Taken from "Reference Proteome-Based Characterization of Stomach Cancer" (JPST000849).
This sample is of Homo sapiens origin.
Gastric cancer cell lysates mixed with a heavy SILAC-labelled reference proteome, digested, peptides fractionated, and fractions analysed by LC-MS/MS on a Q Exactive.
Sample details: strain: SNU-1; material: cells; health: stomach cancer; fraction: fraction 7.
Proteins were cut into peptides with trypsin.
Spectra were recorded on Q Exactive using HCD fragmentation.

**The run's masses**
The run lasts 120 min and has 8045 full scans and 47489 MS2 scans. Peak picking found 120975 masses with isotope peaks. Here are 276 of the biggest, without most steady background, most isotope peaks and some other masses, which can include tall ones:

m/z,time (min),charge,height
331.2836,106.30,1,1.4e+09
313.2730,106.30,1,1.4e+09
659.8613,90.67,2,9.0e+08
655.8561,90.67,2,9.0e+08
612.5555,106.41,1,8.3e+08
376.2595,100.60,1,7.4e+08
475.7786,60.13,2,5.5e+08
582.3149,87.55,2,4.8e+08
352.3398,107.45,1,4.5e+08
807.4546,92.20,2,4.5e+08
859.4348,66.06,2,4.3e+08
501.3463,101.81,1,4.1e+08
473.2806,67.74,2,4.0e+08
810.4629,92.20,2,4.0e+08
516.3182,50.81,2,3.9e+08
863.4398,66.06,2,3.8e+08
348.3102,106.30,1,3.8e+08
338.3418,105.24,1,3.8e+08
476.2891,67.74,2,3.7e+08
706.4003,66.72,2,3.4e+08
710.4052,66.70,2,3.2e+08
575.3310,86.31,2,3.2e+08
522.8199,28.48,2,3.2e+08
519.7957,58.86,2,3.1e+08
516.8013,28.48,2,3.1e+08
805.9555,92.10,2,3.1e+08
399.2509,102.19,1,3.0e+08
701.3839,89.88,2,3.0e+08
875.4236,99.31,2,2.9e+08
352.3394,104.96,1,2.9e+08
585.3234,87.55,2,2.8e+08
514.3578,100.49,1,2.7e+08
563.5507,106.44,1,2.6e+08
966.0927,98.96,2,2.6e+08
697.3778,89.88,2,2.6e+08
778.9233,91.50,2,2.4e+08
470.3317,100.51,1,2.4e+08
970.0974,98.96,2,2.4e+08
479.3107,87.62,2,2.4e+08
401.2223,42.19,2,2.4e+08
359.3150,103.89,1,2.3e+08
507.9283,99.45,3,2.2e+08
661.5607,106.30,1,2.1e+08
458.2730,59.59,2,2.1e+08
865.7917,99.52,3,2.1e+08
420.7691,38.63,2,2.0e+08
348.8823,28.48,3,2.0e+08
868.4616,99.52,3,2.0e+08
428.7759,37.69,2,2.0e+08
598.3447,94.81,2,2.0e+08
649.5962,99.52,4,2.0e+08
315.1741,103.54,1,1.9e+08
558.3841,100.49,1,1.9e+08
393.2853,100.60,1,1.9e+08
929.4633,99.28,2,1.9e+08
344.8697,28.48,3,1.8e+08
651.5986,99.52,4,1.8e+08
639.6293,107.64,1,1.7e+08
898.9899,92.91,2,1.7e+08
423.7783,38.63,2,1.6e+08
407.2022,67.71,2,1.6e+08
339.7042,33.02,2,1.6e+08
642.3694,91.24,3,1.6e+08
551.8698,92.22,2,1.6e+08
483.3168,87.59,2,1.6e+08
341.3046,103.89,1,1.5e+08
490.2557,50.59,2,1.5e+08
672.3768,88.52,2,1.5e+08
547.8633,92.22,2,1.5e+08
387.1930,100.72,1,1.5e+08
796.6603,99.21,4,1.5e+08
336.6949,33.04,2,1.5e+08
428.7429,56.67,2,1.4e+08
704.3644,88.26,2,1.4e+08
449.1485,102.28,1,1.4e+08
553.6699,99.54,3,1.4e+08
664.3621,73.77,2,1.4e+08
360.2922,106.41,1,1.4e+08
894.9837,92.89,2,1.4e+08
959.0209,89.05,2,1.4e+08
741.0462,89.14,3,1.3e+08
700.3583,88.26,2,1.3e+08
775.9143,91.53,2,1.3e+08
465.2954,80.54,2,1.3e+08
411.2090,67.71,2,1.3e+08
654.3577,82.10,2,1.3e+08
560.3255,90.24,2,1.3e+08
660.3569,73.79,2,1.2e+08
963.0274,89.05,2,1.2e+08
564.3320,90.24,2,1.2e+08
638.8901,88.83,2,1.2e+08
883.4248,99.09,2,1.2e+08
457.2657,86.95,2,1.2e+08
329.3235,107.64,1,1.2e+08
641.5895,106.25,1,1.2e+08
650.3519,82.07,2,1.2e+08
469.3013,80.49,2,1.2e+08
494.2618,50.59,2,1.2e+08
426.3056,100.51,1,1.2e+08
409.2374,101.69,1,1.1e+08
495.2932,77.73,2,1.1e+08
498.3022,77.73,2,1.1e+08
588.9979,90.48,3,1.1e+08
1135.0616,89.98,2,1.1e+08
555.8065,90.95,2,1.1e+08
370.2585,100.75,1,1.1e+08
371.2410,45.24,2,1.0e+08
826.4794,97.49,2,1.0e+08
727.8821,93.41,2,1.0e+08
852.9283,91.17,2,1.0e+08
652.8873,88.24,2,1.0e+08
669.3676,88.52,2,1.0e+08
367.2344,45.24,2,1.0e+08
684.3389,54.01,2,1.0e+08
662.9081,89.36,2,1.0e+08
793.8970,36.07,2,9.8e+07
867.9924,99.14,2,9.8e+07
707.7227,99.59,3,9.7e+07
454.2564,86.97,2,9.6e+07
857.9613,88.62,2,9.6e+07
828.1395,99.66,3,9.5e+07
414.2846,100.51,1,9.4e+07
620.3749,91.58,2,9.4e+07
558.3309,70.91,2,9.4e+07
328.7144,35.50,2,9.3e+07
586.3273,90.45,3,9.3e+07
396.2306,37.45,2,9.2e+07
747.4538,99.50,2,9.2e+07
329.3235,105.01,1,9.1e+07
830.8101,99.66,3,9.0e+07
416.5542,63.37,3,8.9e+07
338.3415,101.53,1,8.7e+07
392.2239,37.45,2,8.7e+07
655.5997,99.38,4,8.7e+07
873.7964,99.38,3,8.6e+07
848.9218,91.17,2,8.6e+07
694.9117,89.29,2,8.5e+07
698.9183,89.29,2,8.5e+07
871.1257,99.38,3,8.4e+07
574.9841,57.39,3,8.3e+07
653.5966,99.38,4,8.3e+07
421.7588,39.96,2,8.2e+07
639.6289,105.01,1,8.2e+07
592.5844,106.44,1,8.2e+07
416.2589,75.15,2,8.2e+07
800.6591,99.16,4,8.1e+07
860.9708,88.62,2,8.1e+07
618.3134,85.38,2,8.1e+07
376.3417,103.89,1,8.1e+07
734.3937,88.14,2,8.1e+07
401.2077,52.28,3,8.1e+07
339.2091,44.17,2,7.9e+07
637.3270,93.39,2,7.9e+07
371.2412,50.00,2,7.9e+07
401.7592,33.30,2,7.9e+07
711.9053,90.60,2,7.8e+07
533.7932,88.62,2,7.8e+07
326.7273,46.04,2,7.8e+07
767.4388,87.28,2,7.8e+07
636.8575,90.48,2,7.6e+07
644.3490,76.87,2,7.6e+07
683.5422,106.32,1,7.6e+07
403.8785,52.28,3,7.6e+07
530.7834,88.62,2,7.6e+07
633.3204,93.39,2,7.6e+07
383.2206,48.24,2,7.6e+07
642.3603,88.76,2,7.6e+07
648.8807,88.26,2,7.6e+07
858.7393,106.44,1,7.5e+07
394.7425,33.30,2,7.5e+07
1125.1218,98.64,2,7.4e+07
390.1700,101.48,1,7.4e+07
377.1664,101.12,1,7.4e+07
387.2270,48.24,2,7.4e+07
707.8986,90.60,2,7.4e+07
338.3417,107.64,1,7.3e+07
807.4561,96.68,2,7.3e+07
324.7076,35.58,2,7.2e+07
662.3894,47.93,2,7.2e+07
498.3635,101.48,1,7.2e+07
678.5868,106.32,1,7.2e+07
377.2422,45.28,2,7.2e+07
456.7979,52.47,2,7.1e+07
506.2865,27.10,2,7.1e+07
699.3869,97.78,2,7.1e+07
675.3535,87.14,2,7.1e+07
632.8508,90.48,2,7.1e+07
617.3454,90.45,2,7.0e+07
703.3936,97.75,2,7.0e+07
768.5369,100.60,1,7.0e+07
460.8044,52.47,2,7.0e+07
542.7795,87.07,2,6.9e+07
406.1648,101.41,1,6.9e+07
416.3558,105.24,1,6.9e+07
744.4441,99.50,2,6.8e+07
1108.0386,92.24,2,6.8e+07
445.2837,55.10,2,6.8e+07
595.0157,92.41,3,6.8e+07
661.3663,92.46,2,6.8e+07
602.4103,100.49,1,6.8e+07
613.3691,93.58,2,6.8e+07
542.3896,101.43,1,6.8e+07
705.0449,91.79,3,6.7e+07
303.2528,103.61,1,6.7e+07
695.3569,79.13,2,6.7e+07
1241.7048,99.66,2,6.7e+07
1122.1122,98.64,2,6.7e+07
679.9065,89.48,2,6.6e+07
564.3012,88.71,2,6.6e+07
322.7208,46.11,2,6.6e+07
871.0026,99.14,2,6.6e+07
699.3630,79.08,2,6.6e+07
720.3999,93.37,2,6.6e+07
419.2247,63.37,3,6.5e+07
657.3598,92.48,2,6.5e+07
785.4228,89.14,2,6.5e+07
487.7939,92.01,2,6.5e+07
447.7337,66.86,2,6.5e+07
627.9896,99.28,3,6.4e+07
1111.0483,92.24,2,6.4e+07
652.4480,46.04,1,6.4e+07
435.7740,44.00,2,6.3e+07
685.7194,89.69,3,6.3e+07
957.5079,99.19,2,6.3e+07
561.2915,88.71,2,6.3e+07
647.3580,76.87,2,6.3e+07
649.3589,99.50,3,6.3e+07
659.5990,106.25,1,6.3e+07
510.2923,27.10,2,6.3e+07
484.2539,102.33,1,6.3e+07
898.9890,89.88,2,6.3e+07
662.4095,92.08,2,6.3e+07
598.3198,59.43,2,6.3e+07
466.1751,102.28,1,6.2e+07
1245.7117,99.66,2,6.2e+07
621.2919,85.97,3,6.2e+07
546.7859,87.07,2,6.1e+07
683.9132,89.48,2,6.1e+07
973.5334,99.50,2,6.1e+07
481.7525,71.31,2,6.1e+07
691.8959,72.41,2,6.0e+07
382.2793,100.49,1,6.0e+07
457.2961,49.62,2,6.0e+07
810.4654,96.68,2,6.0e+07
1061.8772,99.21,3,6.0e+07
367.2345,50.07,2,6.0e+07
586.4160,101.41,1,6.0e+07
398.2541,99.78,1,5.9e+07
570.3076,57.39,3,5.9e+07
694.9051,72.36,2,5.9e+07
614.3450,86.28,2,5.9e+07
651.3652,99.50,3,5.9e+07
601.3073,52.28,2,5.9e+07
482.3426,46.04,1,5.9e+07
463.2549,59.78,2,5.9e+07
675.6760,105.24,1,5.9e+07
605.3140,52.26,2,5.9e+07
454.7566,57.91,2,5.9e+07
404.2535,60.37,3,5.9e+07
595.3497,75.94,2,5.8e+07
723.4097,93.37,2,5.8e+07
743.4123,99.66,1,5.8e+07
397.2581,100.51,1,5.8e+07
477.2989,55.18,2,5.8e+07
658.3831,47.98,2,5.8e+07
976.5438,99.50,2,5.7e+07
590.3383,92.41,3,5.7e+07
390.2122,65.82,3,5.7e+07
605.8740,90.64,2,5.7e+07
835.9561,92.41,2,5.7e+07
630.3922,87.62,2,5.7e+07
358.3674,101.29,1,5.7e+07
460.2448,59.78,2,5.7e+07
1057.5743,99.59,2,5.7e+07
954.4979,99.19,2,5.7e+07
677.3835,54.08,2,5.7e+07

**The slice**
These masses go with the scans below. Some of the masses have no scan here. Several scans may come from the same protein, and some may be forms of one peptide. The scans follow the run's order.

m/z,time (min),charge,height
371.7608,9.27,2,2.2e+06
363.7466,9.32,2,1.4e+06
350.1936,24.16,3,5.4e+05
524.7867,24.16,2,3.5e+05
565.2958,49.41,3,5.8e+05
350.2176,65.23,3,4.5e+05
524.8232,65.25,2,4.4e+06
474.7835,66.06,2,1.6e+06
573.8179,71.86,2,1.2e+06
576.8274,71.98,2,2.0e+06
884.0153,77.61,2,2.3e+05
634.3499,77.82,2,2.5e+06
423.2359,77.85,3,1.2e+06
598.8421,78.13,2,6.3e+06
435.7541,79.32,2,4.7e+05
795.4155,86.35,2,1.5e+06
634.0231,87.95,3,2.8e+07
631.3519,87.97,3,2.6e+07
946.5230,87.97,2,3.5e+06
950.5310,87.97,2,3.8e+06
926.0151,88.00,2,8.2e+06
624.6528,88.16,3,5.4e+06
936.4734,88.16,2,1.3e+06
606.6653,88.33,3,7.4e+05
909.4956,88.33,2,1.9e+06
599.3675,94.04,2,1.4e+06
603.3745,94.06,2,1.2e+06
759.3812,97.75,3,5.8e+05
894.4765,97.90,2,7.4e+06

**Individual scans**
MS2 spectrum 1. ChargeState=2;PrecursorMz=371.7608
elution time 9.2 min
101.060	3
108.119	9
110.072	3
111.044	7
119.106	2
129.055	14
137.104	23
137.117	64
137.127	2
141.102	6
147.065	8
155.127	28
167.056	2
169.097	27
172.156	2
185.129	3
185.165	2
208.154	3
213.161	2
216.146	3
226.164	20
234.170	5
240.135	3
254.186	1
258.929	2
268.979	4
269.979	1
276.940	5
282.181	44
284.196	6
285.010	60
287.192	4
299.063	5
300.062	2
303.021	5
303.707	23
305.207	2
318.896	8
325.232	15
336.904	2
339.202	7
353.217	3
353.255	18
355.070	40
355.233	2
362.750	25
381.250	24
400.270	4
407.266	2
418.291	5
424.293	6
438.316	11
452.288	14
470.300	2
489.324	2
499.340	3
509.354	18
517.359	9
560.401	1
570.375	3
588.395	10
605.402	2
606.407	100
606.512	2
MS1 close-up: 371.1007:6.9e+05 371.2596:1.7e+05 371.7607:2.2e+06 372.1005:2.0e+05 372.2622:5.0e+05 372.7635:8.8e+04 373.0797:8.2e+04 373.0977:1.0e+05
What each peak is: 137.12 = y1-H2O; 155.13 = y1; 208.15 = y2-H2O; 226.16 = y2; 234.17 = b2; 282.18 = PAL internal; 284.20 = ALV internal; 287.19 = b3-H2O; 303.71 = y6 2+; 305.21 = b3; 325.23 = y3; 355.23 = ALVA internal; 381.25 = PALV internal; 418.29 = b4; 438.32 = y4; 452.29 = PALVA internal; 509.35 = y5; 517.36 = b5; 560.40 = a6; 588.40 = b6; 606.41 = y6
Peptide call: K[+8.0142]PALVAK[+8.0142]
Confidence: firm
Alternatives: none close
Source protein: Elongation factor 1-delta (EEF1D, P29692) (or a close relative)

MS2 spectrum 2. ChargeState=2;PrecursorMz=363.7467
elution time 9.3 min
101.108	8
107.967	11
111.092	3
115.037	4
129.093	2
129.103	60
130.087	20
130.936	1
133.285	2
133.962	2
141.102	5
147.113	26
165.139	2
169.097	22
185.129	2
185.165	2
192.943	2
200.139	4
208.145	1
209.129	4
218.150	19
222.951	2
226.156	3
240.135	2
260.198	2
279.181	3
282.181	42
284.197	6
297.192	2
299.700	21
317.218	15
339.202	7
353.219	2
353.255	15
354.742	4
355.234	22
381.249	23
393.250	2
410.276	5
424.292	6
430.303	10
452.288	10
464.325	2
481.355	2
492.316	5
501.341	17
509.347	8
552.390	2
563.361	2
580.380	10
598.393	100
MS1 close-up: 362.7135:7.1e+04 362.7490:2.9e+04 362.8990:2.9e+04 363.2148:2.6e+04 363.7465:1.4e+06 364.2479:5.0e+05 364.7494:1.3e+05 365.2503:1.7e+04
What each peak is: 101.11 = a1; 129.10 = y1-H2O; 130.09 = y1-NH3; 141.10 = PA-CO internal; 147.11 = y1; 169.10 = PA internal; 185.13 = AL internal; 200.14 = y2-H2O; 208.15 = b2-H2O; 209.13 = b2-NH3; 218.15 = y2; 226.16 = b2; 279.18 = b3-H2O; 282.18 = b6-NH3 2+; 284.20 = ALV internal; 297.19 = b3; 299.70 = y6 2+; 317.22 = y3; 354.74 = p-H2O 2+; 355.23 = p-NH3 2+; 381.25 = PALV internal; 393.25 = b4-NH3; 410.28 = b4; 430.30 = y4; 452.29 = PALVA internal; 492.32 = b5-NH3; 501.34 = y5; 509.35 = b5; 552.39 = a6; 563.36 = b6-NH3; 580.38 = b6; 598.39 = y6
Peptide call: KPALVAK
Confidence: firm
Alternatives: none close
Source protein: Elongation factor 1-delta (EEF1D, P29692) (or a close relative)

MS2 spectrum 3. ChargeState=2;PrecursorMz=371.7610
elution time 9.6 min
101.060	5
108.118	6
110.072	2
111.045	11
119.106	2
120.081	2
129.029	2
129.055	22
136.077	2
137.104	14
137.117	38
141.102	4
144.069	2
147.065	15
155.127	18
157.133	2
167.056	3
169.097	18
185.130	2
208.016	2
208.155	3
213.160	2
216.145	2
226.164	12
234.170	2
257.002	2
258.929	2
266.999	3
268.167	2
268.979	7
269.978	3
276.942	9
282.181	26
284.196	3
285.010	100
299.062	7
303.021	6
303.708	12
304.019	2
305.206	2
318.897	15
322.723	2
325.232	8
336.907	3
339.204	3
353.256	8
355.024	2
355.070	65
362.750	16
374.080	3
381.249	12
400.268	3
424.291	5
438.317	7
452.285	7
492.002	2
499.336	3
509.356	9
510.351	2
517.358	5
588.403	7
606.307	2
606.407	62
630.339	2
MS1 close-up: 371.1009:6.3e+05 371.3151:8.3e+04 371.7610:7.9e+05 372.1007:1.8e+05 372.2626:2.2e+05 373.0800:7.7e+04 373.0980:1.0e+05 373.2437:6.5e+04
The same precursor as scan 1 and at about the same time. The peaks in common include that scan's b6, y1, y2, y3, y4, y5, y6 and y6 2+.
What each peak is: 137.12 = y1-H2O; 155.13 = y1; 208.16 = y2-H2O; 226.16 = y2; 234.17 = b2; 282.18 = PAL internal; 284.20 = ALV internal; 303.71 = y6 2+; 305.21 = b3; 325.23 = y3; 381.25 = PALV internal; 438.32 = y4; 452.29 = PALVA internal; 509.36 = y5; 517.36 = b5; 588.40 = b6; 606.41 = y6
Peptide call: K[+8.0142]PALVAK[+8.0142]
Confidence: firm
Alternatives: none close
Source protein: Elongation factor 1-delta (EEF1D, P29692) (or a close relative)

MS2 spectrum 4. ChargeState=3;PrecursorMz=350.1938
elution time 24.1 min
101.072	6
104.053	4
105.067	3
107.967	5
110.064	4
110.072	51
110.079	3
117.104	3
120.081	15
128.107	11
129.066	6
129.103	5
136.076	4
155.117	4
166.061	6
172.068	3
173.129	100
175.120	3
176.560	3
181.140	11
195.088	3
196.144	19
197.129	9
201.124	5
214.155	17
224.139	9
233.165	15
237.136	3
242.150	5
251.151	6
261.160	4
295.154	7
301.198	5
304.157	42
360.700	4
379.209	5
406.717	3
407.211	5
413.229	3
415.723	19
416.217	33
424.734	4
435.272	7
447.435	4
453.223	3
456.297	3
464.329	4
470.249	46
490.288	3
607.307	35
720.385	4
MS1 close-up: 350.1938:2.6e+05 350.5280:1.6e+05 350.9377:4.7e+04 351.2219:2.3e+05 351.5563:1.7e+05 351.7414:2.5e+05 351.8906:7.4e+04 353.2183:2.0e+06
What each peak is: 101.07 = immonium Q; 104.05 = immonium M; 110.07 = immonium H; 173.13 = a2; 181.14 = y1; 195.09 = HG internal; 201.12 = b2; 214.16 = IQ-CO internal; 242.15 = IQ internal; 251.15 = IH internal; 295.15 = y2-NH3; 304.16 = y5 2+; 360.70 = y6 2+; 379.21 = QIH internal; 413.23 = y3; 415.72 = y7-H2O 2+; 416.22 = y7-NH3 2+; 424.73 = y7 2+; 453.22 = y4-NH3; 470.25 = y4; 607.31 = y5; 720.39 = y6
Peptide call: SIQIHGTMR[+6.0201]
Confidence: firm
Alternatives: none close
Source protein: Extended synaptotagmin-2 (ESYT2, A0FGR8)

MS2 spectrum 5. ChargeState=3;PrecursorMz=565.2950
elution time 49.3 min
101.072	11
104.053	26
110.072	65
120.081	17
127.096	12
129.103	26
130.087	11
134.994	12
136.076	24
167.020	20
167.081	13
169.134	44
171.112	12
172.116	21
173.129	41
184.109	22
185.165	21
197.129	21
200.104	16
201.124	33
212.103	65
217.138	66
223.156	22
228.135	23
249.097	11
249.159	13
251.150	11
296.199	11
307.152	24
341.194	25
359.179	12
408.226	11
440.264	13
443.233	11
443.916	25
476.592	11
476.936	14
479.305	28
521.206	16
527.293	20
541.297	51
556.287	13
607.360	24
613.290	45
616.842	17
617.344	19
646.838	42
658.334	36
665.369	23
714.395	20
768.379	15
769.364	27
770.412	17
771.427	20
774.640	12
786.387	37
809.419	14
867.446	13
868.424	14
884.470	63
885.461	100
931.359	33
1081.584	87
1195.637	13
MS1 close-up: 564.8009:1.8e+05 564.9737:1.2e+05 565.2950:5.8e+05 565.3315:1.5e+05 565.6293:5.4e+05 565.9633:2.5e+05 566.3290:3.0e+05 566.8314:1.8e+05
What each peak is: 101.07 = immonium Q; 104.05 = immonium M; 110.07 = immonium H; 129.10 = y1-H2O; 130.09 = y1-NH3; 169.13 = PV-CO internal; 173.13 = a2; 184.11 = NP-CO internal; 197.13 = PV internal; 201.12 = b2; 212.10 = NP internal; 228.14 = VQ internal; 296.20 = PVV internal; 341.19 = y3; 408.23 = PNPV internal; 440.26 = y4; 443.23 = y8 2+; 527.29 = y5; 541.30 = y10 2+; 613.29 = b6; 646.84 = y12 2+; 658.33 = y6; 768.38 = y7-H2O; 769.36 = y7-NH3; 786.39 = y7; 809.42 = b8; 867.45 = y8-H2O; 868.42 = y8-NH3; 885.46 = y8; 1081.58 = y10; 1195.64 = y11
Peptide call: ISSNPNPVVQMSVGHK
Confidence: firm
Alternatives: none close
Source protein: Extended synaptotagmin-2 (ESYT2, A0FGR8)

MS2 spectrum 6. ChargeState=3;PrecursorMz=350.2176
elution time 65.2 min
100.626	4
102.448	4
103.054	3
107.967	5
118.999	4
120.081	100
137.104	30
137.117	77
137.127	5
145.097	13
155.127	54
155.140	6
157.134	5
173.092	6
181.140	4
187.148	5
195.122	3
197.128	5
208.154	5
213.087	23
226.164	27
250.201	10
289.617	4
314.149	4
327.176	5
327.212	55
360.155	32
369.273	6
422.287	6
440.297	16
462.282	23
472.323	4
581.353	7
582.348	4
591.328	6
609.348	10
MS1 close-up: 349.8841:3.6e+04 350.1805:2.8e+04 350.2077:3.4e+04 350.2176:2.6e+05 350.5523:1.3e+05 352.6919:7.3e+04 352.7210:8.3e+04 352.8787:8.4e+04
What each peak is: 120.08 = immonium F; 137.12 = y1-H2O; 145.10 = TA-CO internal; 155.13 = y1; 173.09 = TA internal; 208.15 = y2-H2O; 213.09 = PD internal; 226.16 = y2; 250.20 = b2; 327.21 = y3; 360.16 = PDF internal; 422.29 = y4-H2O; 440.30 = y4; 462.28 = b4; 581.35 = a5; 609.35 = b5
Peptide call: K[+8.0142]LPDFLTAK[+8.0142]
Confidence: firm
Alternatives: none close
Source protein: Apoptosis inhibitor 5 (API5, Q9BZZ5)

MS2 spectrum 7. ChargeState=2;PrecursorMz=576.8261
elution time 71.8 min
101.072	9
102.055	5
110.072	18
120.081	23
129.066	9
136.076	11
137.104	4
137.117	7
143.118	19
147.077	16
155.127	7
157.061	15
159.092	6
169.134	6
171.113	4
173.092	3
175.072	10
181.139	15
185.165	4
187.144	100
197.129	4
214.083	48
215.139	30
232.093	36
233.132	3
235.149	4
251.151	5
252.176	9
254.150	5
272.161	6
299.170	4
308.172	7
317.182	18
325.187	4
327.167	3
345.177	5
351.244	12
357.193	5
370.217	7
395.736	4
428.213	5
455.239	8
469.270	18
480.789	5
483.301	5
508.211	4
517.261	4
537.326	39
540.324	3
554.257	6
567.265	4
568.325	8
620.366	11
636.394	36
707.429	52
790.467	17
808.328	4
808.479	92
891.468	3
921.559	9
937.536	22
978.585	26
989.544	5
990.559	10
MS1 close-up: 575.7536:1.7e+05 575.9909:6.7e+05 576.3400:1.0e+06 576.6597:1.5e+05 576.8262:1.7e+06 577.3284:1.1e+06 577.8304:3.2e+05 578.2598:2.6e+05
What each peak is: 143.12 = GL-CO internal; 147.08 = a2; 157.06 = b2-H2O; 159.09 = immonium W; 171.11 = GL internal; 173.09 = TA internal; 175.07 = b2; 181.14 = y1; 187.14 = LT-CO internal; 197.13 = LT-H2O internal; 214.08 = b3-H2O; 215.14 = LT internal; 232.09 = b3; 235.15 = y2-NH3; 252.18 = y2; 254.15 = GLT-H2O internal; 272.16 = GLT internal; 317.18 = a4; 327.17 = b4-H2O; 345.18 = b4; 351.24 = y3; 357.19 = AVW internal; 395.74 = y7-H2O 2+; 428.21 = b5-H2O; 480.79 = y9-H2O 2+; 517.26 = b6; 537.33 = y4; 636.39 = y5; 707.43 = y6; 790.47 = y7-H2O; 808.48 = y7; 921.56 = y8; 978.59 = y9
Peptide call: SSGLTAVWVAR[+6.0201]
Confidence: firm
Alternatives: none close
Source protein: Coatomer subunit alpha (COPA, P53621)

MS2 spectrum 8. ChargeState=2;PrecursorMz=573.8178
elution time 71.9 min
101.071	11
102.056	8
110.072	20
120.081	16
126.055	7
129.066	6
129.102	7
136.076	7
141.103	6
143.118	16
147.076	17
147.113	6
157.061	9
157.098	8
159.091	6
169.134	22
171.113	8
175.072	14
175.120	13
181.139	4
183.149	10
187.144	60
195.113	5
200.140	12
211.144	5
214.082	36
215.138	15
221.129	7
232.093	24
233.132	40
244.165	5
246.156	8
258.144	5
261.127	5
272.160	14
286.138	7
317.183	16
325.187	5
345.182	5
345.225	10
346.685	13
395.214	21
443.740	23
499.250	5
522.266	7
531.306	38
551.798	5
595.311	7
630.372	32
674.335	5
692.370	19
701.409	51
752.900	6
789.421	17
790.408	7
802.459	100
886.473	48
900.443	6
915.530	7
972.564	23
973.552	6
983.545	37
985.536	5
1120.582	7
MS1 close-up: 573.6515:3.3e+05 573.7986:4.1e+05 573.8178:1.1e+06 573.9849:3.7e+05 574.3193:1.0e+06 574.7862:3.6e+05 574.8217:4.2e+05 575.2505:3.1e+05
Against scan 7, the neutral mass is about 6.02 Da lighter. The peaks in common include that scan's b2, b3 and b4. Shifted by that mass: that scan's y1 to 175.12, y2 to 246.16, y3 to 345.23, y4 to 531.31, y5 to 630.37.
What each peak is: 147.08 = a2; 157.06 = b2-H2O; 159.09 = immonium W; 175.07 = b2; 175.12 = y1; 214.08 = b3-H2O; 232.09 = b3; 246.16 = y2; 258.14 = SGL internal; 272.16 = GLT internal; 317.18 = a4; 345.18 = b4; 345.23 = y3; 499.25 = b6-H2O; 531.31 = y4; 630.37 = y5; 701.41 = y6; 802.46 = y7; 972.56 = y9
Peptide call: SSGLTAVWVAR
Confidence: firm
Alternatives: none close
Source protein: Coatomer subunit alpha (COPA, P53621)

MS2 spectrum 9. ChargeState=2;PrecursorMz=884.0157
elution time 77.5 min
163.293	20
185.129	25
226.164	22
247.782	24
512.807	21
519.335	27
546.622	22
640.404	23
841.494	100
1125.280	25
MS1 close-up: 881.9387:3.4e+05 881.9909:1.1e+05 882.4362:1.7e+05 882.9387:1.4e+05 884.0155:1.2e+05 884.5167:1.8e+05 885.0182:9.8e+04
What each peak is: 185.13 = b2; 519.34 = y5; 841.49 = y8
Peptide call: IAVSNIVTQPPQPGAIR[+6.0201]
Confidence: tentative
Alternatives: none close
Source protein: Trafficking protein particle complex subunit 8 (TRAPPC8, Q9Y2L5), if the peptide is right

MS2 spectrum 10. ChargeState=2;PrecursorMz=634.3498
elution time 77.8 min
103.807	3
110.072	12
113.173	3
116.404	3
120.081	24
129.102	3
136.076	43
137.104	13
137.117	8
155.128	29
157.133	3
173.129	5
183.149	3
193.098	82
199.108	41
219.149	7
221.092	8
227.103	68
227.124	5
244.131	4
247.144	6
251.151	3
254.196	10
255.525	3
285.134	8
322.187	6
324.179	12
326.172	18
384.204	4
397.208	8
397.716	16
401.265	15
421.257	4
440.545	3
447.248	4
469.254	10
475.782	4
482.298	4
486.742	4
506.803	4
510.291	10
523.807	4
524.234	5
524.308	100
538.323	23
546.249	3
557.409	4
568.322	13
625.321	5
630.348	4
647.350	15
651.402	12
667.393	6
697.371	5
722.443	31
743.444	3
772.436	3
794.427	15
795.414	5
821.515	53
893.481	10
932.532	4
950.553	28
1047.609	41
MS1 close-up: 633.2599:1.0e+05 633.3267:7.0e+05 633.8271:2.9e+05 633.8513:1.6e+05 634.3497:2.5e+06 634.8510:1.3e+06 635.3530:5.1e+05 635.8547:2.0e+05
What each peak is: 110.07 = immonium H; 120.08 = immonium F; 136.08 = immonium Y; 137.12 = y1-H2O; 155.13 = y1; 193.10 = a2; 199.11 = PE-CO internal; 219.15 = FV-CO internal; 221.09 = b2; 227.10 = PE internal; 247.14 = FV internal; 251.15 = LH internal; 254.20 = y2; 285.13 = HF internal; 322.19 = ALH internal; 326.17 = PEV internal; 384.20 = HFV internal; 397.21 = PEVA internal; 401.27 = y3; 421.26 = VALH internal; 469.25 = ALHF internal; 475.78 = y8 2+; 510.29 = PEVAL internal; 524.31 = y9 2+; 538.32 = y4; 546.25 = b5; 647.35 = PEVALH internal; 651.40 = y5; 722.44 = y6; 821.52 = y7; 950.55 = y8; 1047.61 = y9
Peptide call: GYPEVALHFVK[+8.0142]
Confidence: firm
Alternatives: none close
Source protein: Coatomer subunit alpha (COPA, P53621)

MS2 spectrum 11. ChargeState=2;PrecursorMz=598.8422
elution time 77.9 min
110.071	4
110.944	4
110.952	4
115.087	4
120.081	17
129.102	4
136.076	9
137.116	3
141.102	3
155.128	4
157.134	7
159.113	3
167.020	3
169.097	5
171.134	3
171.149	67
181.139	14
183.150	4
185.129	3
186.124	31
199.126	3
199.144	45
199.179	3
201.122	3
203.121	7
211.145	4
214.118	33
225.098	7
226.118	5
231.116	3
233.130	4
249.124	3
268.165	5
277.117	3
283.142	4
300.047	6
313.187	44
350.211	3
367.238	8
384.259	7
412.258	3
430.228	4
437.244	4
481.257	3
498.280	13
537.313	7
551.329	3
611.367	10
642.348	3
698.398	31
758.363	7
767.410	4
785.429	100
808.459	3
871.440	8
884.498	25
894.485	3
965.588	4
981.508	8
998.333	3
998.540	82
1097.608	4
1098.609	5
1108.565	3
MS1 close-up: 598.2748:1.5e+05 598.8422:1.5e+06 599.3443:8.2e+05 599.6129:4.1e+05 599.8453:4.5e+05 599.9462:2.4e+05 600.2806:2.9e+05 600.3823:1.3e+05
What each peak is: 171.15 = a2; 181.14 = y1; 186.12 = VN-CO internal; 199.14 = b2; 201.12 = SI internal; 214.12 = VN internal; 313.19 = b3; 350.21 = y3-NH3; 367.24 = y3; 384.26 = a4; 412.26 = b4; 481.26 = y4-NH3; 498.28 = y4; 611.37 = y5; 698.40 = y6; 785.43 = y7; 884.50 = y8; 981.51 = y9-NH3; 998.54 = y9; 1097.61 = y10; 1098.61 = y10 isotope
Peptide call: VVNVSSIMSVR[+6.0201]
Confidence: firm
Alternatives: none close
Source protein: Carbonyl reductase [NADPH] 1 (CBR1, P16152)

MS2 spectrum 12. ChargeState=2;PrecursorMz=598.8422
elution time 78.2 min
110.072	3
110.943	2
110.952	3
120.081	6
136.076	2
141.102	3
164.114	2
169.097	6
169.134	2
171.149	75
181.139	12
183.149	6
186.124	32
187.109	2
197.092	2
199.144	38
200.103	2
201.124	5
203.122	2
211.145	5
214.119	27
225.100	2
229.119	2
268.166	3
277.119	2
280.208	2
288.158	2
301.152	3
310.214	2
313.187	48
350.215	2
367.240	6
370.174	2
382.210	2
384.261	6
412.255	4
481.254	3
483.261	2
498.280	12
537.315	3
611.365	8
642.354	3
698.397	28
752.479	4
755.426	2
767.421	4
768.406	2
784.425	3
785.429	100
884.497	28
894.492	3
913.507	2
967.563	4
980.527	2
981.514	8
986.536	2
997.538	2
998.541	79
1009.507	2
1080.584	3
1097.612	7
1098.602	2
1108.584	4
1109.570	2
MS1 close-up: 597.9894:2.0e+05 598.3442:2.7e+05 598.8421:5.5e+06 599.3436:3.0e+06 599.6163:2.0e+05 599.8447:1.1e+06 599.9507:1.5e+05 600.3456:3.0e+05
The same precursor as scan 11 and at about the same time. Recurring here: that scan's y3, y4, y5, y6, y7, y8, y9 and y10.
What each peak is: 164.11 = y1-NH3; 169.10 = VS-H2O internal; 171.15 = a2; 181.14 = y1; 186.12 = VN-CO internal; 187.11 = VS internal; 199.14 = b2; 201.12 = SI internal; 214.12 = VN internal; 280.21 = y2; 288.16 = SSI internal; 301.15 = NVS internal; 313.19 = b3; 350.22 = y3-NH3; 367.24 = y3; 384.26 = a4; 412.26 = b4; 481.25 = y4-NH3; 498.28 = y4; 611.37 = y5; 698.40 = y6; 767.42 = y7-H2O; 768.41 = y7-NH3; 785.43 = y7; 884.50 = y8; 980.53 = y9-H2O; 981.51 = y9-NH3; 998.54 = y9; 1080.58 = y10-NH3; 1097.61 = y10
Peptide call: VVNVSSIMSVR[+6.0201]
Confidence: firm
Alternatives: none close
Source protein: Carbonyl reductase [NADPH] 1 (CBR1, P16152)

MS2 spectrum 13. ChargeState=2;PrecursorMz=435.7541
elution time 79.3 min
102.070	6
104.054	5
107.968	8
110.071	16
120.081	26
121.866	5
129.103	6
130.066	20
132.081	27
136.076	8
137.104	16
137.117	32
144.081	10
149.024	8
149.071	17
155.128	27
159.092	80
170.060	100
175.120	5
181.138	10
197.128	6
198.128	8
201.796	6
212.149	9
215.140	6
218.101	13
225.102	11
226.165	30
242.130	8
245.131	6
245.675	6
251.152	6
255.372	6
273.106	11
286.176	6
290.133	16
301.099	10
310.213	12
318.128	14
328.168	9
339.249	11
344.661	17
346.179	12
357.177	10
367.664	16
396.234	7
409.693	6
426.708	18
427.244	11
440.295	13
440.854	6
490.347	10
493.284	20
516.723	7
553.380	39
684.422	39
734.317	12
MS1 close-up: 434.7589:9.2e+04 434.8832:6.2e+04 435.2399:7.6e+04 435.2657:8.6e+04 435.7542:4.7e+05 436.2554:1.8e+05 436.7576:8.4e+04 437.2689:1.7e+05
What each peak is: 104.05 = immonium M; 137.12 = y1-H2O; 155.13 = y1; 159.09 = immonium W; 226.17 = y2; 286.18 = TLA internal; 290.13 = a2; 318.13 = b2; 328.17 = MLT-H2O internal; 339.25 = y3; 346.18 = MLT internal; 427.24 = p-NH3 2+; 440.30 = y4; 553.38 = y5; 684.42 = y6
Peptide call: WMLTLAK[+8.0142]
Confidence: firm
Alternatives: none close
Source protein: 2',3'-cyclic-nucleotide 3'-phosphodiesterase (CNP, P09543)

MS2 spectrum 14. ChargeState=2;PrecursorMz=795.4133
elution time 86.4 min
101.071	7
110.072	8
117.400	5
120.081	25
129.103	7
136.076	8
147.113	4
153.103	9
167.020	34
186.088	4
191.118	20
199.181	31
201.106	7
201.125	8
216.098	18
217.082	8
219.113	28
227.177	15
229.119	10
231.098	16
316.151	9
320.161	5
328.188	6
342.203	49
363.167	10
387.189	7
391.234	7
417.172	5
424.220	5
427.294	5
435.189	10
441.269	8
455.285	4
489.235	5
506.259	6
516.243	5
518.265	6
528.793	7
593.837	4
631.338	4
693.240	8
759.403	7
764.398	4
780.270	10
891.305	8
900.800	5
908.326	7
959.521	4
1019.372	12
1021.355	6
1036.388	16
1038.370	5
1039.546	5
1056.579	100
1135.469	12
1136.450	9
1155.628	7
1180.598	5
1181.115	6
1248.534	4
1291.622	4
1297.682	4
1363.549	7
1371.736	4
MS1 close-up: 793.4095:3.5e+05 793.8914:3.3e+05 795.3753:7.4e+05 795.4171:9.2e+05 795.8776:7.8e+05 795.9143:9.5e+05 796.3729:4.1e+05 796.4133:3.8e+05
What each peak is: 101.07 = immonium Q; 120.08 = immonium F; 136.08 = immonium Y; 191.12 = a2; 201.11 = b2-H2O; 219.11 = b2; 316.15 = TDV internal; 320.16 = b3; 417.17 = b4-H2O; 435.19 = b4; 516.24 = b5-H2O; 518.27 = y4; 528.79 = y9 2+; 759.40 = y6; 959.52 = y8; 1039.55 = y9-NH3; 1056.58 = y9; 1155.63 = y10; 1371.74 = y12
Peptide call: AFTDVPSIQIYSSR[+6.0201]
Confidence: good
Alternatives: none close
Source protein: CLIP-associating protein 2 (CLASP2, O75122)

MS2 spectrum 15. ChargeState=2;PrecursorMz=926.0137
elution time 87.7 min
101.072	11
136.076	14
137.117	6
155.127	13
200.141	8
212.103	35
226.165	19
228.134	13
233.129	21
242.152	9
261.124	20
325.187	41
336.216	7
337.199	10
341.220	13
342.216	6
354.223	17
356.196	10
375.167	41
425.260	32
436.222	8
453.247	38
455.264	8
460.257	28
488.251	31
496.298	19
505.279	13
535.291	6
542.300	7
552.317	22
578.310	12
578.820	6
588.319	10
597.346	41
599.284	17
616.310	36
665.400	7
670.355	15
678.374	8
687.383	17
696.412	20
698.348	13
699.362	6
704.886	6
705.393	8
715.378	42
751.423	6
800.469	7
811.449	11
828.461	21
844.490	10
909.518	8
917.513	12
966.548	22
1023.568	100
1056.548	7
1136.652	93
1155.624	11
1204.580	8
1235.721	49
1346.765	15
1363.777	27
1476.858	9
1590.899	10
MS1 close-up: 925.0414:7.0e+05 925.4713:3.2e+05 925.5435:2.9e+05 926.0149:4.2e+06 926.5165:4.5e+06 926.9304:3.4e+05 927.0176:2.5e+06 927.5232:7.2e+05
What each peak is: 101.07 = immonium Q; 136.08 = immonium Y; 137.12 = y1-H2O; 155.13 = y1; 200.14 = NL-CO internal; 212.10 = PN internal; 226.17 = y2; 228.13 = NL internal; 233.13 = a2; 242.15 = LQ internal; 261.12 = b2; 325.19 = PNL internal; 337.20 = y3-NH3; 341.22 = LQV internal; 354.22 = y3; 356.20 = NLQ internal; 375.17 = b3; 425.26 = y4; 453.25 = PNLQ internal; 455.26 = y9 2+; 460.26 = a4; 488.25 = b4; 496.30 = y5; 552.32 = PNLQV internal; 588.32 = a5; 597.35 = y6; 599.28 = b5-NH3; 616.31 = b5; 665.40 = PNLQVI internal; 687.38 = a6; 696.41 = y7; 698.35 = b6-NH3; 715.38 = b6; 800.47 = a7; 828.46 = b7; 844.49 = y17 2+; 909.52 = y9; 966.55 = y10; 1023.57 = y11; 1056.55 = b10; 1136.65 = y12; 1155.62 = b11; 1235.72 = y13; 1346.77 = y14-NH3; 1363.78 = y14; 1476.86 = y15; 1590.90 = y16
Peptide call: YPNLQVIGGNVVTAAQAK[+8.0142]
Confidence: firm
Alternatives: none close
Source protein: Inosine-5'-monophosphate dehydrogenase 2 (IMPDH2, P12268)

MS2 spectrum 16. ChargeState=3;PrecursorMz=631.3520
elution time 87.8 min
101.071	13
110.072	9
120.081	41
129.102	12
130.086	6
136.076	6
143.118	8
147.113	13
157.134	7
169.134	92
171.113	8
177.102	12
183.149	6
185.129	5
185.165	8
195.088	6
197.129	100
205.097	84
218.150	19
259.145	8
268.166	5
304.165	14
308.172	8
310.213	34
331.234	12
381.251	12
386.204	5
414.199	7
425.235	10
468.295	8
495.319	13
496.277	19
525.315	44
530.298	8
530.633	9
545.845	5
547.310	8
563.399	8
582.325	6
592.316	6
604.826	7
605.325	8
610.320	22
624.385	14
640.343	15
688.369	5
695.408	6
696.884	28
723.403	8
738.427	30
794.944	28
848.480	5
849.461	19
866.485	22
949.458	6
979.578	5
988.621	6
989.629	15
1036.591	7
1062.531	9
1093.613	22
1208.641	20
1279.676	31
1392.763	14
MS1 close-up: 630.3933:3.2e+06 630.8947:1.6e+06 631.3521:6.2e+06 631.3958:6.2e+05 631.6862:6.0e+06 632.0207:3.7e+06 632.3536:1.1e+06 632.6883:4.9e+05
What each peak is: 101.07 = immonium Q; 110.07 = immonium H; 120.08 = immonium F; 129.10 = y1-H2O; 130.09 = y1-NH3; 143.12 = GI-CO internal; 147.11 = y1; 157.13 = IA-CO internal; 169.13 = VP-CO internal; 171.11 = GI internal; 177.10 = a2; 185.13 = IA internal; 195.09 = GH internal; 197.13 = VP internal; 205.10 = b2; 218.15 = y2; 304.17 = b3; 308.17 = GHI internal; 310.21 = PVI internal; 331.23 = y3; 381.25 = PVIA internal; 425.24 = y8-NH3 2+; 468.30 = y4; 496.28 = PVIAD internal; 525.32 = y5; 530.30 = y16 3+; 530.63 = y16 3+ isotope; 547.31 = y11 2+; 582.33 = y18 3+; 604.83 = y12 2+; 605.33 = y12 2+ isotope; 624.39 = y6; 640.34 = y13 2+; 688.37 = y14-NH3 2+; 696.88 = y14 2+; 738.43 = y7; 794.94 = y16 2+; 849.46 = y8-NH3; 866.49 = y8; 979.58 = y9; 1036.59 = y10; 1093.61 = y11; 1208.64 = y12; 1279.68 = y13; 1392.76 = y14
Peptide call: FGVPVIADGGIQNVGHIAK
Confidence: firm
Alternatives: none close
Source protein: Inosine-5'-monophosphate dehydrogenase 2 (IMPDH2, P12268)

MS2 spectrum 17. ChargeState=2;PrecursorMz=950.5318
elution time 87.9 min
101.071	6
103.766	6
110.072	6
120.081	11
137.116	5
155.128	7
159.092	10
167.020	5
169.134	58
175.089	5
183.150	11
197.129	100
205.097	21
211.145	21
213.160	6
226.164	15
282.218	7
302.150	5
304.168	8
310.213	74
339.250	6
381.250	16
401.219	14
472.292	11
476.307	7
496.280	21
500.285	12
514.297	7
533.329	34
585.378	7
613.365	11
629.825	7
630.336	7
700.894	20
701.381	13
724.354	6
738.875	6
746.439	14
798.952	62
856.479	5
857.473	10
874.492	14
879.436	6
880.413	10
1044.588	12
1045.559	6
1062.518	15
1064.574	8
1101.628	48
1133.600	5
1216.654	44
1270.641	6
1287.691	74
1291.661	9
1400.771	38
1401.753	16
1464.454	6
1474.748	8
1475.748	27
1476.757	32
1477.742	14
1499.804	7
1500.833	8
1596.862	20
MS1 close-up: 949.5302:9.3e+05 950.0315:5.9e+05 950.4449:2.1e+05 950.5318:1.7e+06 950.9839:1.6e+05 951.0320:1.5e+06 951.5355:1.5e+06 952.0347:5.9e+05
Compared with scan 16, the neutral mass is about 8.01 Da heavier. The peaks in common include that scan's b2 and b3. Moved by the same mass: that scan's y1 to 155.13, y2 to 226.16, y3 to 339.25, y4 to 476.31, y5 to 533.33.
What each peak is: 101.07 = immonium Q; 110.07 = immonium H; 120.08 = immonium F; 137.12 = y1-H2O; 155.13 = y1; 169.13 = VP-CO internal; 197.13 = VP internal; 205.10 = b2; 213.16 = VI internal; 226.16 = y2; 304.17 = b3; 310.21 = PVI internal; 339.25 = y3; 381.25 = PVIA internal; 401.22 = b4; 472.29 = a5; 476.31 = y4; 496.28 = PVIAD internal; 500.29 = b5; 514.30 = y10-NH3 2+; 533.33 = y5; 585.38 = a6; 613.37 = b6; 700.89 = y14 2+; 746.44 = y7; 798.95 = y16 2+; 857.47 = y8-NH3; 874.49 = y8; 1101.63 = y11; 1216.65 = y12; 1287.69 = y13; 1400.77 = y14
Peptide call: FGVPVIADGGIQNVGHIAK[+8.0142]
Confidence: firm
Alternatives: none close
Source protein: Inosine-5'-monophosphate dehydrogenase 2 (IMPDH2, P12268)

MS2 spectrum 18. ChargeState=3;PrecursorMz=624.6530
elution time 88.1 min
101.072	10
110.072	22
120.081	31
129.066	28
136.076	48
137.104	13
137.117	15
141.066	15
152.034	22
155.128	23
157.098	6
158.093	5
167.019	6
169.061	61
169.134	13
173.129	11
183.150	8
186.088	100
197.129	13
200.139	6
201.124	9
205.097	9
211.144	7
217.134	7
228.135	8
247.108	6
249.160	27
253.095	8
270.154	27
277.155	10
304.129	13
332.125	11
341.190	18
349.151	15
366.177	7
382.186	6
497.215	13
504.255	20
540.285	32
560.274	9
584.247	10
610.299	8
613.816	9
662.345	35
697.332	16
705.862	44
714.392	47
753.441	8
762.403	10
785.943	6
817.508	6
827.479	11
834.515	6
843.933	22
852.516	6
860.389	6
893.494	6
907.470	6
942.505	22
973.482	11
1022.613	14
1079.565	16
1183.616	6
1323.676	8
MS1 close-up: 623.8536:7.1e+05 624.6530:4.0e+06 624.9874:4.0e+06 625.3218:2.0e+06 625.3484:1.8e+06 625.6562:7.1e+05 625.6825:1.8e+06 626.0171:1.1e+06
What each peak is: 101.07 = immonium Q; 110.07 = immonium H; 120.08 = immonium F; 136.08 = immonium Y; 137.12 = y1-H2O; 155.13 = y1; 158.09 = a2; 169.06 = b2-NH3; 173.13 = IS-CO internal; 183.15 = IP-CO internal; 186.09 = b2; 201.12 = IS internal; 211.14 = IP internal; 249.16 = YI-CO internal; 253.10 = HD internal; 270.15 = y2; 277.16 = YI internal; 332.13 = b3-NH3; 341.19 = y3; 349.15 = b3; 366.18 = HDI internal; 382.19 = PFH internal; 497.22 = PFHD internal; 504.26 = y4; 540.29 = y9 2+; 560.27 = PIYAD internal; 610.30 = PFHDI internal; 613.82 = y10 2+; 662.35 = y11 2+; 705.86 = y12 2+; 714.39 = y6; 762.40 = y13 2+; 827.48 = y7; 843.93 = y14 2+; 942.51 = y8; 1079.57 = y9; 1323.68 = y11
Peptide call: GQYISPFHDIPIYADK[+8.0142]
Confidence: firm
Alternatives: none close
Source protein: Inorganic pyrophosphatase (PPA1, Q15181)

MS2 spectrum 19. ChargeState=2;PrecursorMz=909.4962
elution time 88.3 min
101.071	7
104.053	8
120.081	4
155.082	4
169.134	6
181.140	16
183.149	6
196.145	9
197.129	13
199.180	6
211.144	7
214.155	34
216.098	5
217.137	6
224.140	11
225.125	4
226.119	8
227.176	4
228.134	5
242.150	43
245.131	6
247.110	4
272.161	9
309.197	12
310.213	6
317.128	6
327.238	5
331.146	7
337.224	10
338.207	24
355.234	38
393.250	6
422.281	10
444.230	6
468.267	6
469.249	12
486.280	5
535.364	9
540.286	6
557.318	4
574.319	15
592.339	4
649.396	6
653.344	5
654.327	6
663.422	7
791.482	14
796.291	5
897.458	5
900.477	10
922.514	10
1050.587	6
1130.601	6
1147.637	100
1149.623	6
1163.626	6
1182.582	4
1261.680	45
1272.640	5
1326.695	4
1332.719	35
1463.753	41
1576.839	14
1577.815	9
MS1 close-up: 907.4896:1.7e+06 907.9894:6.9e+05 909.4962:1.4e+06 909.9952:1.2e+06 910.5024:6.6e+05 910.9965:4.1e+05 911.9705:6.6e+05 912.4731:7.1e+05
What each peak is: 101.07 = a1; 104.05 = immonium M; 181.14 = y1; 199.18 = LI-CO internal; 214.16 = a2; 217.14 = IM-CO internal; 224.14 = b2-H2O; 225.13 = b2-NH3; 226.12 = PQ internal; 227.18 = LI internal; 242.15 = b2; 245.13 = IM internal; 309.20 = y2; 317.13 = MAN internal; 327.24 = a3; 337.22 = b3-H2O; 338.21 = b3-NH3; 355.23 = b3; 422.28 = y3; 468.27 = b4-H2O; 469.25 = b4-NH3; 486.28 = b4; 535.36 = y4; 540.29 = b5-NH3; 557.32 = b5; 574.32 = y9 2+; 653.34 = b6-H2O; 654.33 = b6-NH3; 663.42 = y5; 791.48 = y6; 900.48 = p-H2O 2+; 922.51 = y7; 1050.59 = y8; 1130.60 = y9-NH3; 1147.64 = y9; 1261.68 = y10; 1332.72 = y11; 1463.75 = y12; 1576.84 = y13
Peptide call: QLIMANPQMQQLIQR[+6.0201]
Confidence: firm
Alternatives: none close
Source protein: Ubiquilin-1 (UBQLN1, Q9UMX0) (or a close relative)

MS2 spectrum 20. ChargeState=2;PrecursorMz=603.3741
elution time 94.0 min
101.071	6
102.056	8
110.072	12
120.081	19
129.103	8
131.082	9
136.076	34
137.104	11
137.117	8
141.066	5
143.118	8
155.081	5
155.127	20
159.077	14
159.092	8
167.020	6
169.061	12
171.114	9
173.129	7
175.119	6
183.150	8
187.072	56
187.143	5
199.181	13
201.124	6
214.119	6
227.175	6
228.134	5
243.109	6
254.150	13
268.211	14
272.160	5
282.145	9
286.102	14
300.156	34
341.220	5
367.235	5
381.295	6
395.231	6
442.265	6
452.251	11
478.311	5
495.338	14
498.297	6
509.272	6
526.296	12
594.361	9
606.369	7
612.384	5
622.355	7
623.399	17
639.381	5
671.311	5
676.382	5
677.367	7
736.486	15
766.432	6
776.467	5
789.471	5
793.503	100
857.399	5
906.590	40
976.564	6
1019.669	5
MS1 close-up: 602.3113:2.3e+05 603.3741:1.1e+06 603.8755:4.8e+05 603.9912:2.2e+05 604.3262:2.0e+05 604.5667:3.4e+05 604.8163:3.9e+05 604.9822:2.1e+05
What each peak is: 101.07 = immonium Q; 102.06 = a1; 137.12 = y1-H2O; 143.12 = GL-CO internal; 155.13 = y1; 159.08 = a2; 169.06 = b2-H2O; 171.11 = GL internal; 187.07 = b2; 199.18 = LL-CO internal; 227.18 = LL internal; 228.13 = NL internal; 243.11 = QN internal; 268.21 = y2; 272.16 = a3; 282.15 = b3-H2O; 300.16 = b3; 341.22 = NLL internal; 381.30 = y3; 395.23 = b4-H2O; 452.25 = b5-H2O; 478.31 = y4-NH3; 495.34 = y4; 594.36 = p-H2O 2+; 606.37 = y5-NH3; 623.40 = y5; 736.49 = y6; 793.50 = y7; 906.59 = y8; 1019.67 = y9
Peptide call: EGLLGLQNLLK[+8.0142]
Confidence: firm
Alternatives: none close
Source protein: CLIP-associating protein 2 (CLASP2, O75122) (or a close relative)

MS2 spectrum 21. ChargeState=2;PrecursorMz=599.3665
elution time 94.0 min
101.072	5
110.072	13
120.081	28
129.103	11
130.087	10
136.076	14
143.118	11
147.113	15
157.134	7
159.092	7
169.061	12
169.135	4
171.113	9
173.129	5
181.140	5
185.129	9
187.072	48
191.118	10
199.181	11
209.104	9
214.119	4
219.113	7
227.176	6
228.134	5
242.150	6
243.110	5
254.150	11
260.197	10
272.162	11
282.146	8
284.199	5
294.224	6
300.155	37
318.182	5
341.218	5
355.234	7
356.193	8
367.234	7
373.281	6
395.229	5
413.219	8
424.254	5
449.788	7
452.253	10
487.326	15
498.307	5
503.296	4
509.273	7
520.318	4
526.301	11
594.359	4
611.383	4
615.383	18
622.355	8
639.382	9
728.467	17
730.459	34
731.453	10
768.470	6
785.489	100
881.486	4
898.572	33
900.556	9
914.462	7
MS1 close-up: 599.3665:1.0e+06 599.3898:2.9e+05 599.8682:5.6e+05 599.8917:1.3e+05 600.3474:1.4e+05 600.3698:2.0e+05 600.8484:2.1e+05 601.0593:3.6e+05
Compared with scan 20, the neutral mass is about 8.02 Da lighter. Shared peaks include scan 20's b2 and b3. Shifted by that mass: that scan's y1 to 147.11, y2 to 260.20, y3 to 373.28, y4 to 487.33, y5 to 615.38.
What each peak is: 101.07 = immonium Q; 129.10 = y1-H2O; 130.09 = y1-NH3; 143.12 = GL-CO internal; 147.11 = y1; 169.06 = b2-H2O; 171.11 = GL internal; 187.07 = b2; 199.18 = LL-CO internal; 227.18 = LL internal; 228.13 = NL internal; 242.15 = LQ internal; 243.11 = QN internal; 260.20 = y2; 272.16 = a3; 282.15 = b3-H2O; 284.20 = GLL internal; 300.16 = b3; 341.22 = NLL internal; 356.19 = LQN internal; 373.28 = y3; 395.23 = b4-H2O; 449.79 = y8 2+; 452.25 = b5-H2O; 487.33 = y4; 615.38 = y5; 728.47 = y6; 785.49 = y7; 898.57 = y8
Peptide call: EGLLGLQNLLK
Confidence: firm
Alternatives: none close
Source protein: CLIP-associating protein 2 (CLASP2, O75122) (or a close relative)

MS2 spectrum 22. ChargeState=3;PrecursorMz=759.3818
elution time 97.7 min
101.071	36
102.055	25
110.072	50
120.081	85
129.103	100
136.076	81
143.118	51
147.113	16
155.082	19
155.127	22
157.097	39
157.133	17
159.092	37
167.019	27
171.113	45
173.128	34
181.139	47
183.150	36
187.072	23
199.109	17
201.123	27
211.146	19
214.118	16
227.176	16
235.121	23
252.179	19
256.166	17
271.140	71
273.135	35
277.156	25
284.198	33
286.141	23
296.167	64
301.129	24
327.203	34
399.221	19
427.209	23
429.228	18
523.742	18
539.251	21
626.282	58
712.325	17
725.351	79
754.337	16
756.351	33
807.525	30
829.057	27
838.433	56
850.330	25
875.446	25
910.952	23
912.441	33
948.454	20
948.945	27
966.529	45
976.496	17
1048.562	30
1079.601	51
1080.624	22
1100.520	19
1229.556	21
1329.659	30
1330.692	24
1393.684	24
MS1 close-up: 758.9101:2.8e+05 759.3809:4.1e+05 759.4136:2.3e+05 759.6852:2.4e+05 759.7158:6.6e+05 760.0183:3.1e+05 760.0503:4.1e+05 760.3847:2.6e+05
What each peak is: 110.07 = immonium H; 120.08 = immonium F; 129.10 = a2; 157.10 = b2; 159.09 = immonium W; 181.14 = y1; 271.14 = b3; 296.17 = y2; 427.21 = AAFH internal; 539.25 = y5; 626.28 = y6; 725.35 = y7; 838.43 = y8; 1048.56 = y10
Peptide call: GVNWAAFHPTM[+15.9949]PLIVSGADDR[+6.0201]
Confidence: firm
Alternatives: none close
Source protein: Coatomer subunit alpha (COPA, P53621)

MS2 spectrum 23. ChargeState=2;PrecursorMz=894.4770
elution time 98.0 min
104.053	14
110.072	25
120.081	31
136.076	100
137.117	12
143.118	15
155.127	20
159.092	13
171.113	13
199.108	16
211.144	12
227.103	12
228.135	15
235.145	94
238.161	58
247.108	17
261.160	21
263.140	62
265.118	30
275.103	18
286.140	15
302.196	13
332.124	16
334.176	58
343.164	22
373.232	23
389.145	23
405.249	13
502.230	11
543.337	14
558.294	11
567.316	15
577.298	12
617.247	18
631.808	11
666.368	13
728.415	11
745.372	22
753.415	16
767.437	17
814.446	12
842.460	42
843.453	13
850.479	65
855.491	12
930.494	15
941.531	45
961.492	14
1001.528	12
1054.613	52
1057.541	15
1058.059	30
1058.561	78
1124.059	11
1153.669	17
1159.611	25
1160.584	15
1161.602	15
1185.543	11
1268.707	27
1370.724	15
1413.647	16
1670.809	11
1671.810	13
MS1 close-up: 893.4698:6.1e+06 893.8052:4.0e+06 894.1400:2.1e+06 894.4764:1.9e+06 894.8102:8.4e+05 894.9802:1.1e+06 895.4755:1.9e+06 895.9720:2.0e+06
What each peak is: 120.08 = immonium F; 136.08 = immonium Y; 137.12 = y1-H2O; 155.13 = y1; 228.14 = GGL internal; 265.12 = a2; 275.10 = b2-H2O; 286.14 = GLD internal; 302.20 = y2; 332.12 = b3-H2O; 343.16 = GGLD internal; 373.23 = y3; 389.15 = b4-H2O; 502.23 = b5-H2O; 543.34 = y5; 728.42 = y7; 842.46 = y8; 941.53 = y9; 1054.61 = y10; 1268.71 = y12
Peptide call: EYGGLDVLVNNAGIAFK[+8.0142]
Confidence: firm
Alternatives: none close
Source protein: Carbonyl reductase [NADPH] 1 (CBR1, P16152)

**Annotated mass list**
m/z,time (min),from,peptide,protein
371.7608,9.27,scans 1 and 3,K[+8.0142]PALVAK[+8.0142],EEF1D (or a close relative)
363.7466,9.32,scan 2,KPALVAK,EEF1D (or a close relative)
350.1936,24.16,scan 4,SIQIHGTMR[+6.0201],ESYT2
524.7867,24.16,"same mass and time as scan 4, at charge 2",SIQIHGTMR[+6.0201],ESYT2
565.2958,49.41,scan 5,ISSNPNPVVQMSVGHK,ESYT2
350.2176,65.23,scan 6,K[+8.0142]LPDFLTAK[+8.0142],API5
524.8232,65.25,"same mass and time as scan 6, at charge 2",K[+8.0142]LPDFLTAK[+8.0142],API5
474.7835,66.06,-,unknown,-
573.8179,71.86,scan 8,SSGLTAVWVAR,COPA
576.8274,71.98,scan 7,SSGLTAVWVAR[+6.0201],COPA
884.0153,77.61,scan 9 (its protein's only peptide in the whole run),IAVSNIVTQPPQPGAIR[+6.0201] (uncertain),"TRAPPC8, if the peptide is right (rests on one peptide)"
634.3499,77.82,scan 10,GYPEVALHFVK[+8.0142],COPA
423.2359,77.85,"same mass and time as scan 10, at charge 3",GYPEVALHFVK[+8.0142],COPA
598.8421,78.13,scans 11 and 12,VVNVSSIMSVR[+6.0201],CBR1
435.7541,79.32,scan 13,WMLTLAK[+8.0142],CNP
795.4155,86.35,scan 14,AFTDVPSIQIYSSR[+6.0201],CLASP2
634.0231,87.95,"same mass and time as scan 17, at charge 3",FGVPVIADGGIQNVGHIAK[+8.0142],IMPDH2
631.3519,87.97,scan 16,FGVPVIADGGIQNVGHIAK,IMPDH2
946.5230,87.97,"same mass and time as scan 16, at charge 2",FGVPVIADGGIQNVGHIAK,IMPDH2
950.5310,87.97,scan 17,FGVPVIADGGIQNVGHIAK[+8.0142],IMPDH2
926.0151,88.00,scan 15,YPNLQVIGGNVVTAAQAK[+8.0142],IMPDH2
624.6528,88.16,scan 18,GQYISPFHDIPIYADK[+8.0142],PPA1
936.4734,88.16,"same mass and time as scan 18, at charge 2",GQYISPFHDIPIYADK[+8.0142],PPA1
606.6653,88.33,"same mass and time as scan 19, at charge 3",QLIMANPQMQQLIQR[+6.0201],UBQLN1 (or a close relative)
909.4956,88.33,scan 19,QLIMANPQMQQLIQR[+6.0201],UBQLN1 (or a close relative)
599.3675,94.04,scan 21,EGLLGLQNLLK,CLASP2 (or a close relative)
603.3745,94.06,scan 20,EGLLGLQNLLK[+8.0142],CLASP2 (or a close relative)
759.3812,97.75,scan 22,GVNWAAFHPTM[+15.9949]PLIVSGADDR[+6.0201],COPA
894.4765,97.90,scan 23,EYGGLDVLVNNAGIAFK[+8.0142],CBR1

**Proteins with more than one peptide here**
- Scans 4 and 5: 2 peptides of Extended synaptotagmin-2 (ESYT2, A0FGR8). These scans cover residues 293-301 and 554-569 of its 921 residues.
- Scans 7, 8, 10 and 22: 3 peptides of Coatomer subunit alpha (COPA, P53621). These scans cover residues 207-227, 413-423 and 633-643 of its 1224 residues.
- Scans 11, 12 and 23: 2 peptides of Carbonyl reductase [NADPH] 1 (CBR1, P16152). These scans cover residues 80-96 and 135-145 of its 277 residues.
- Scans 14, 20 and 21: 2 peptides of CLIP-associating protein 2 (CLASP2, O75122). These scans cover residues 73-86 and 672-682 of its 1294 residues. 1 of the peptides could also come from a close relative.
- Scans 15, 16 and 17: 2 peptides of Inosine-5'-monophosphate dehydrogenase 2 (IMPDH2, P12268). These scans cover residues 294-311 and 357-375 of its 514 residues.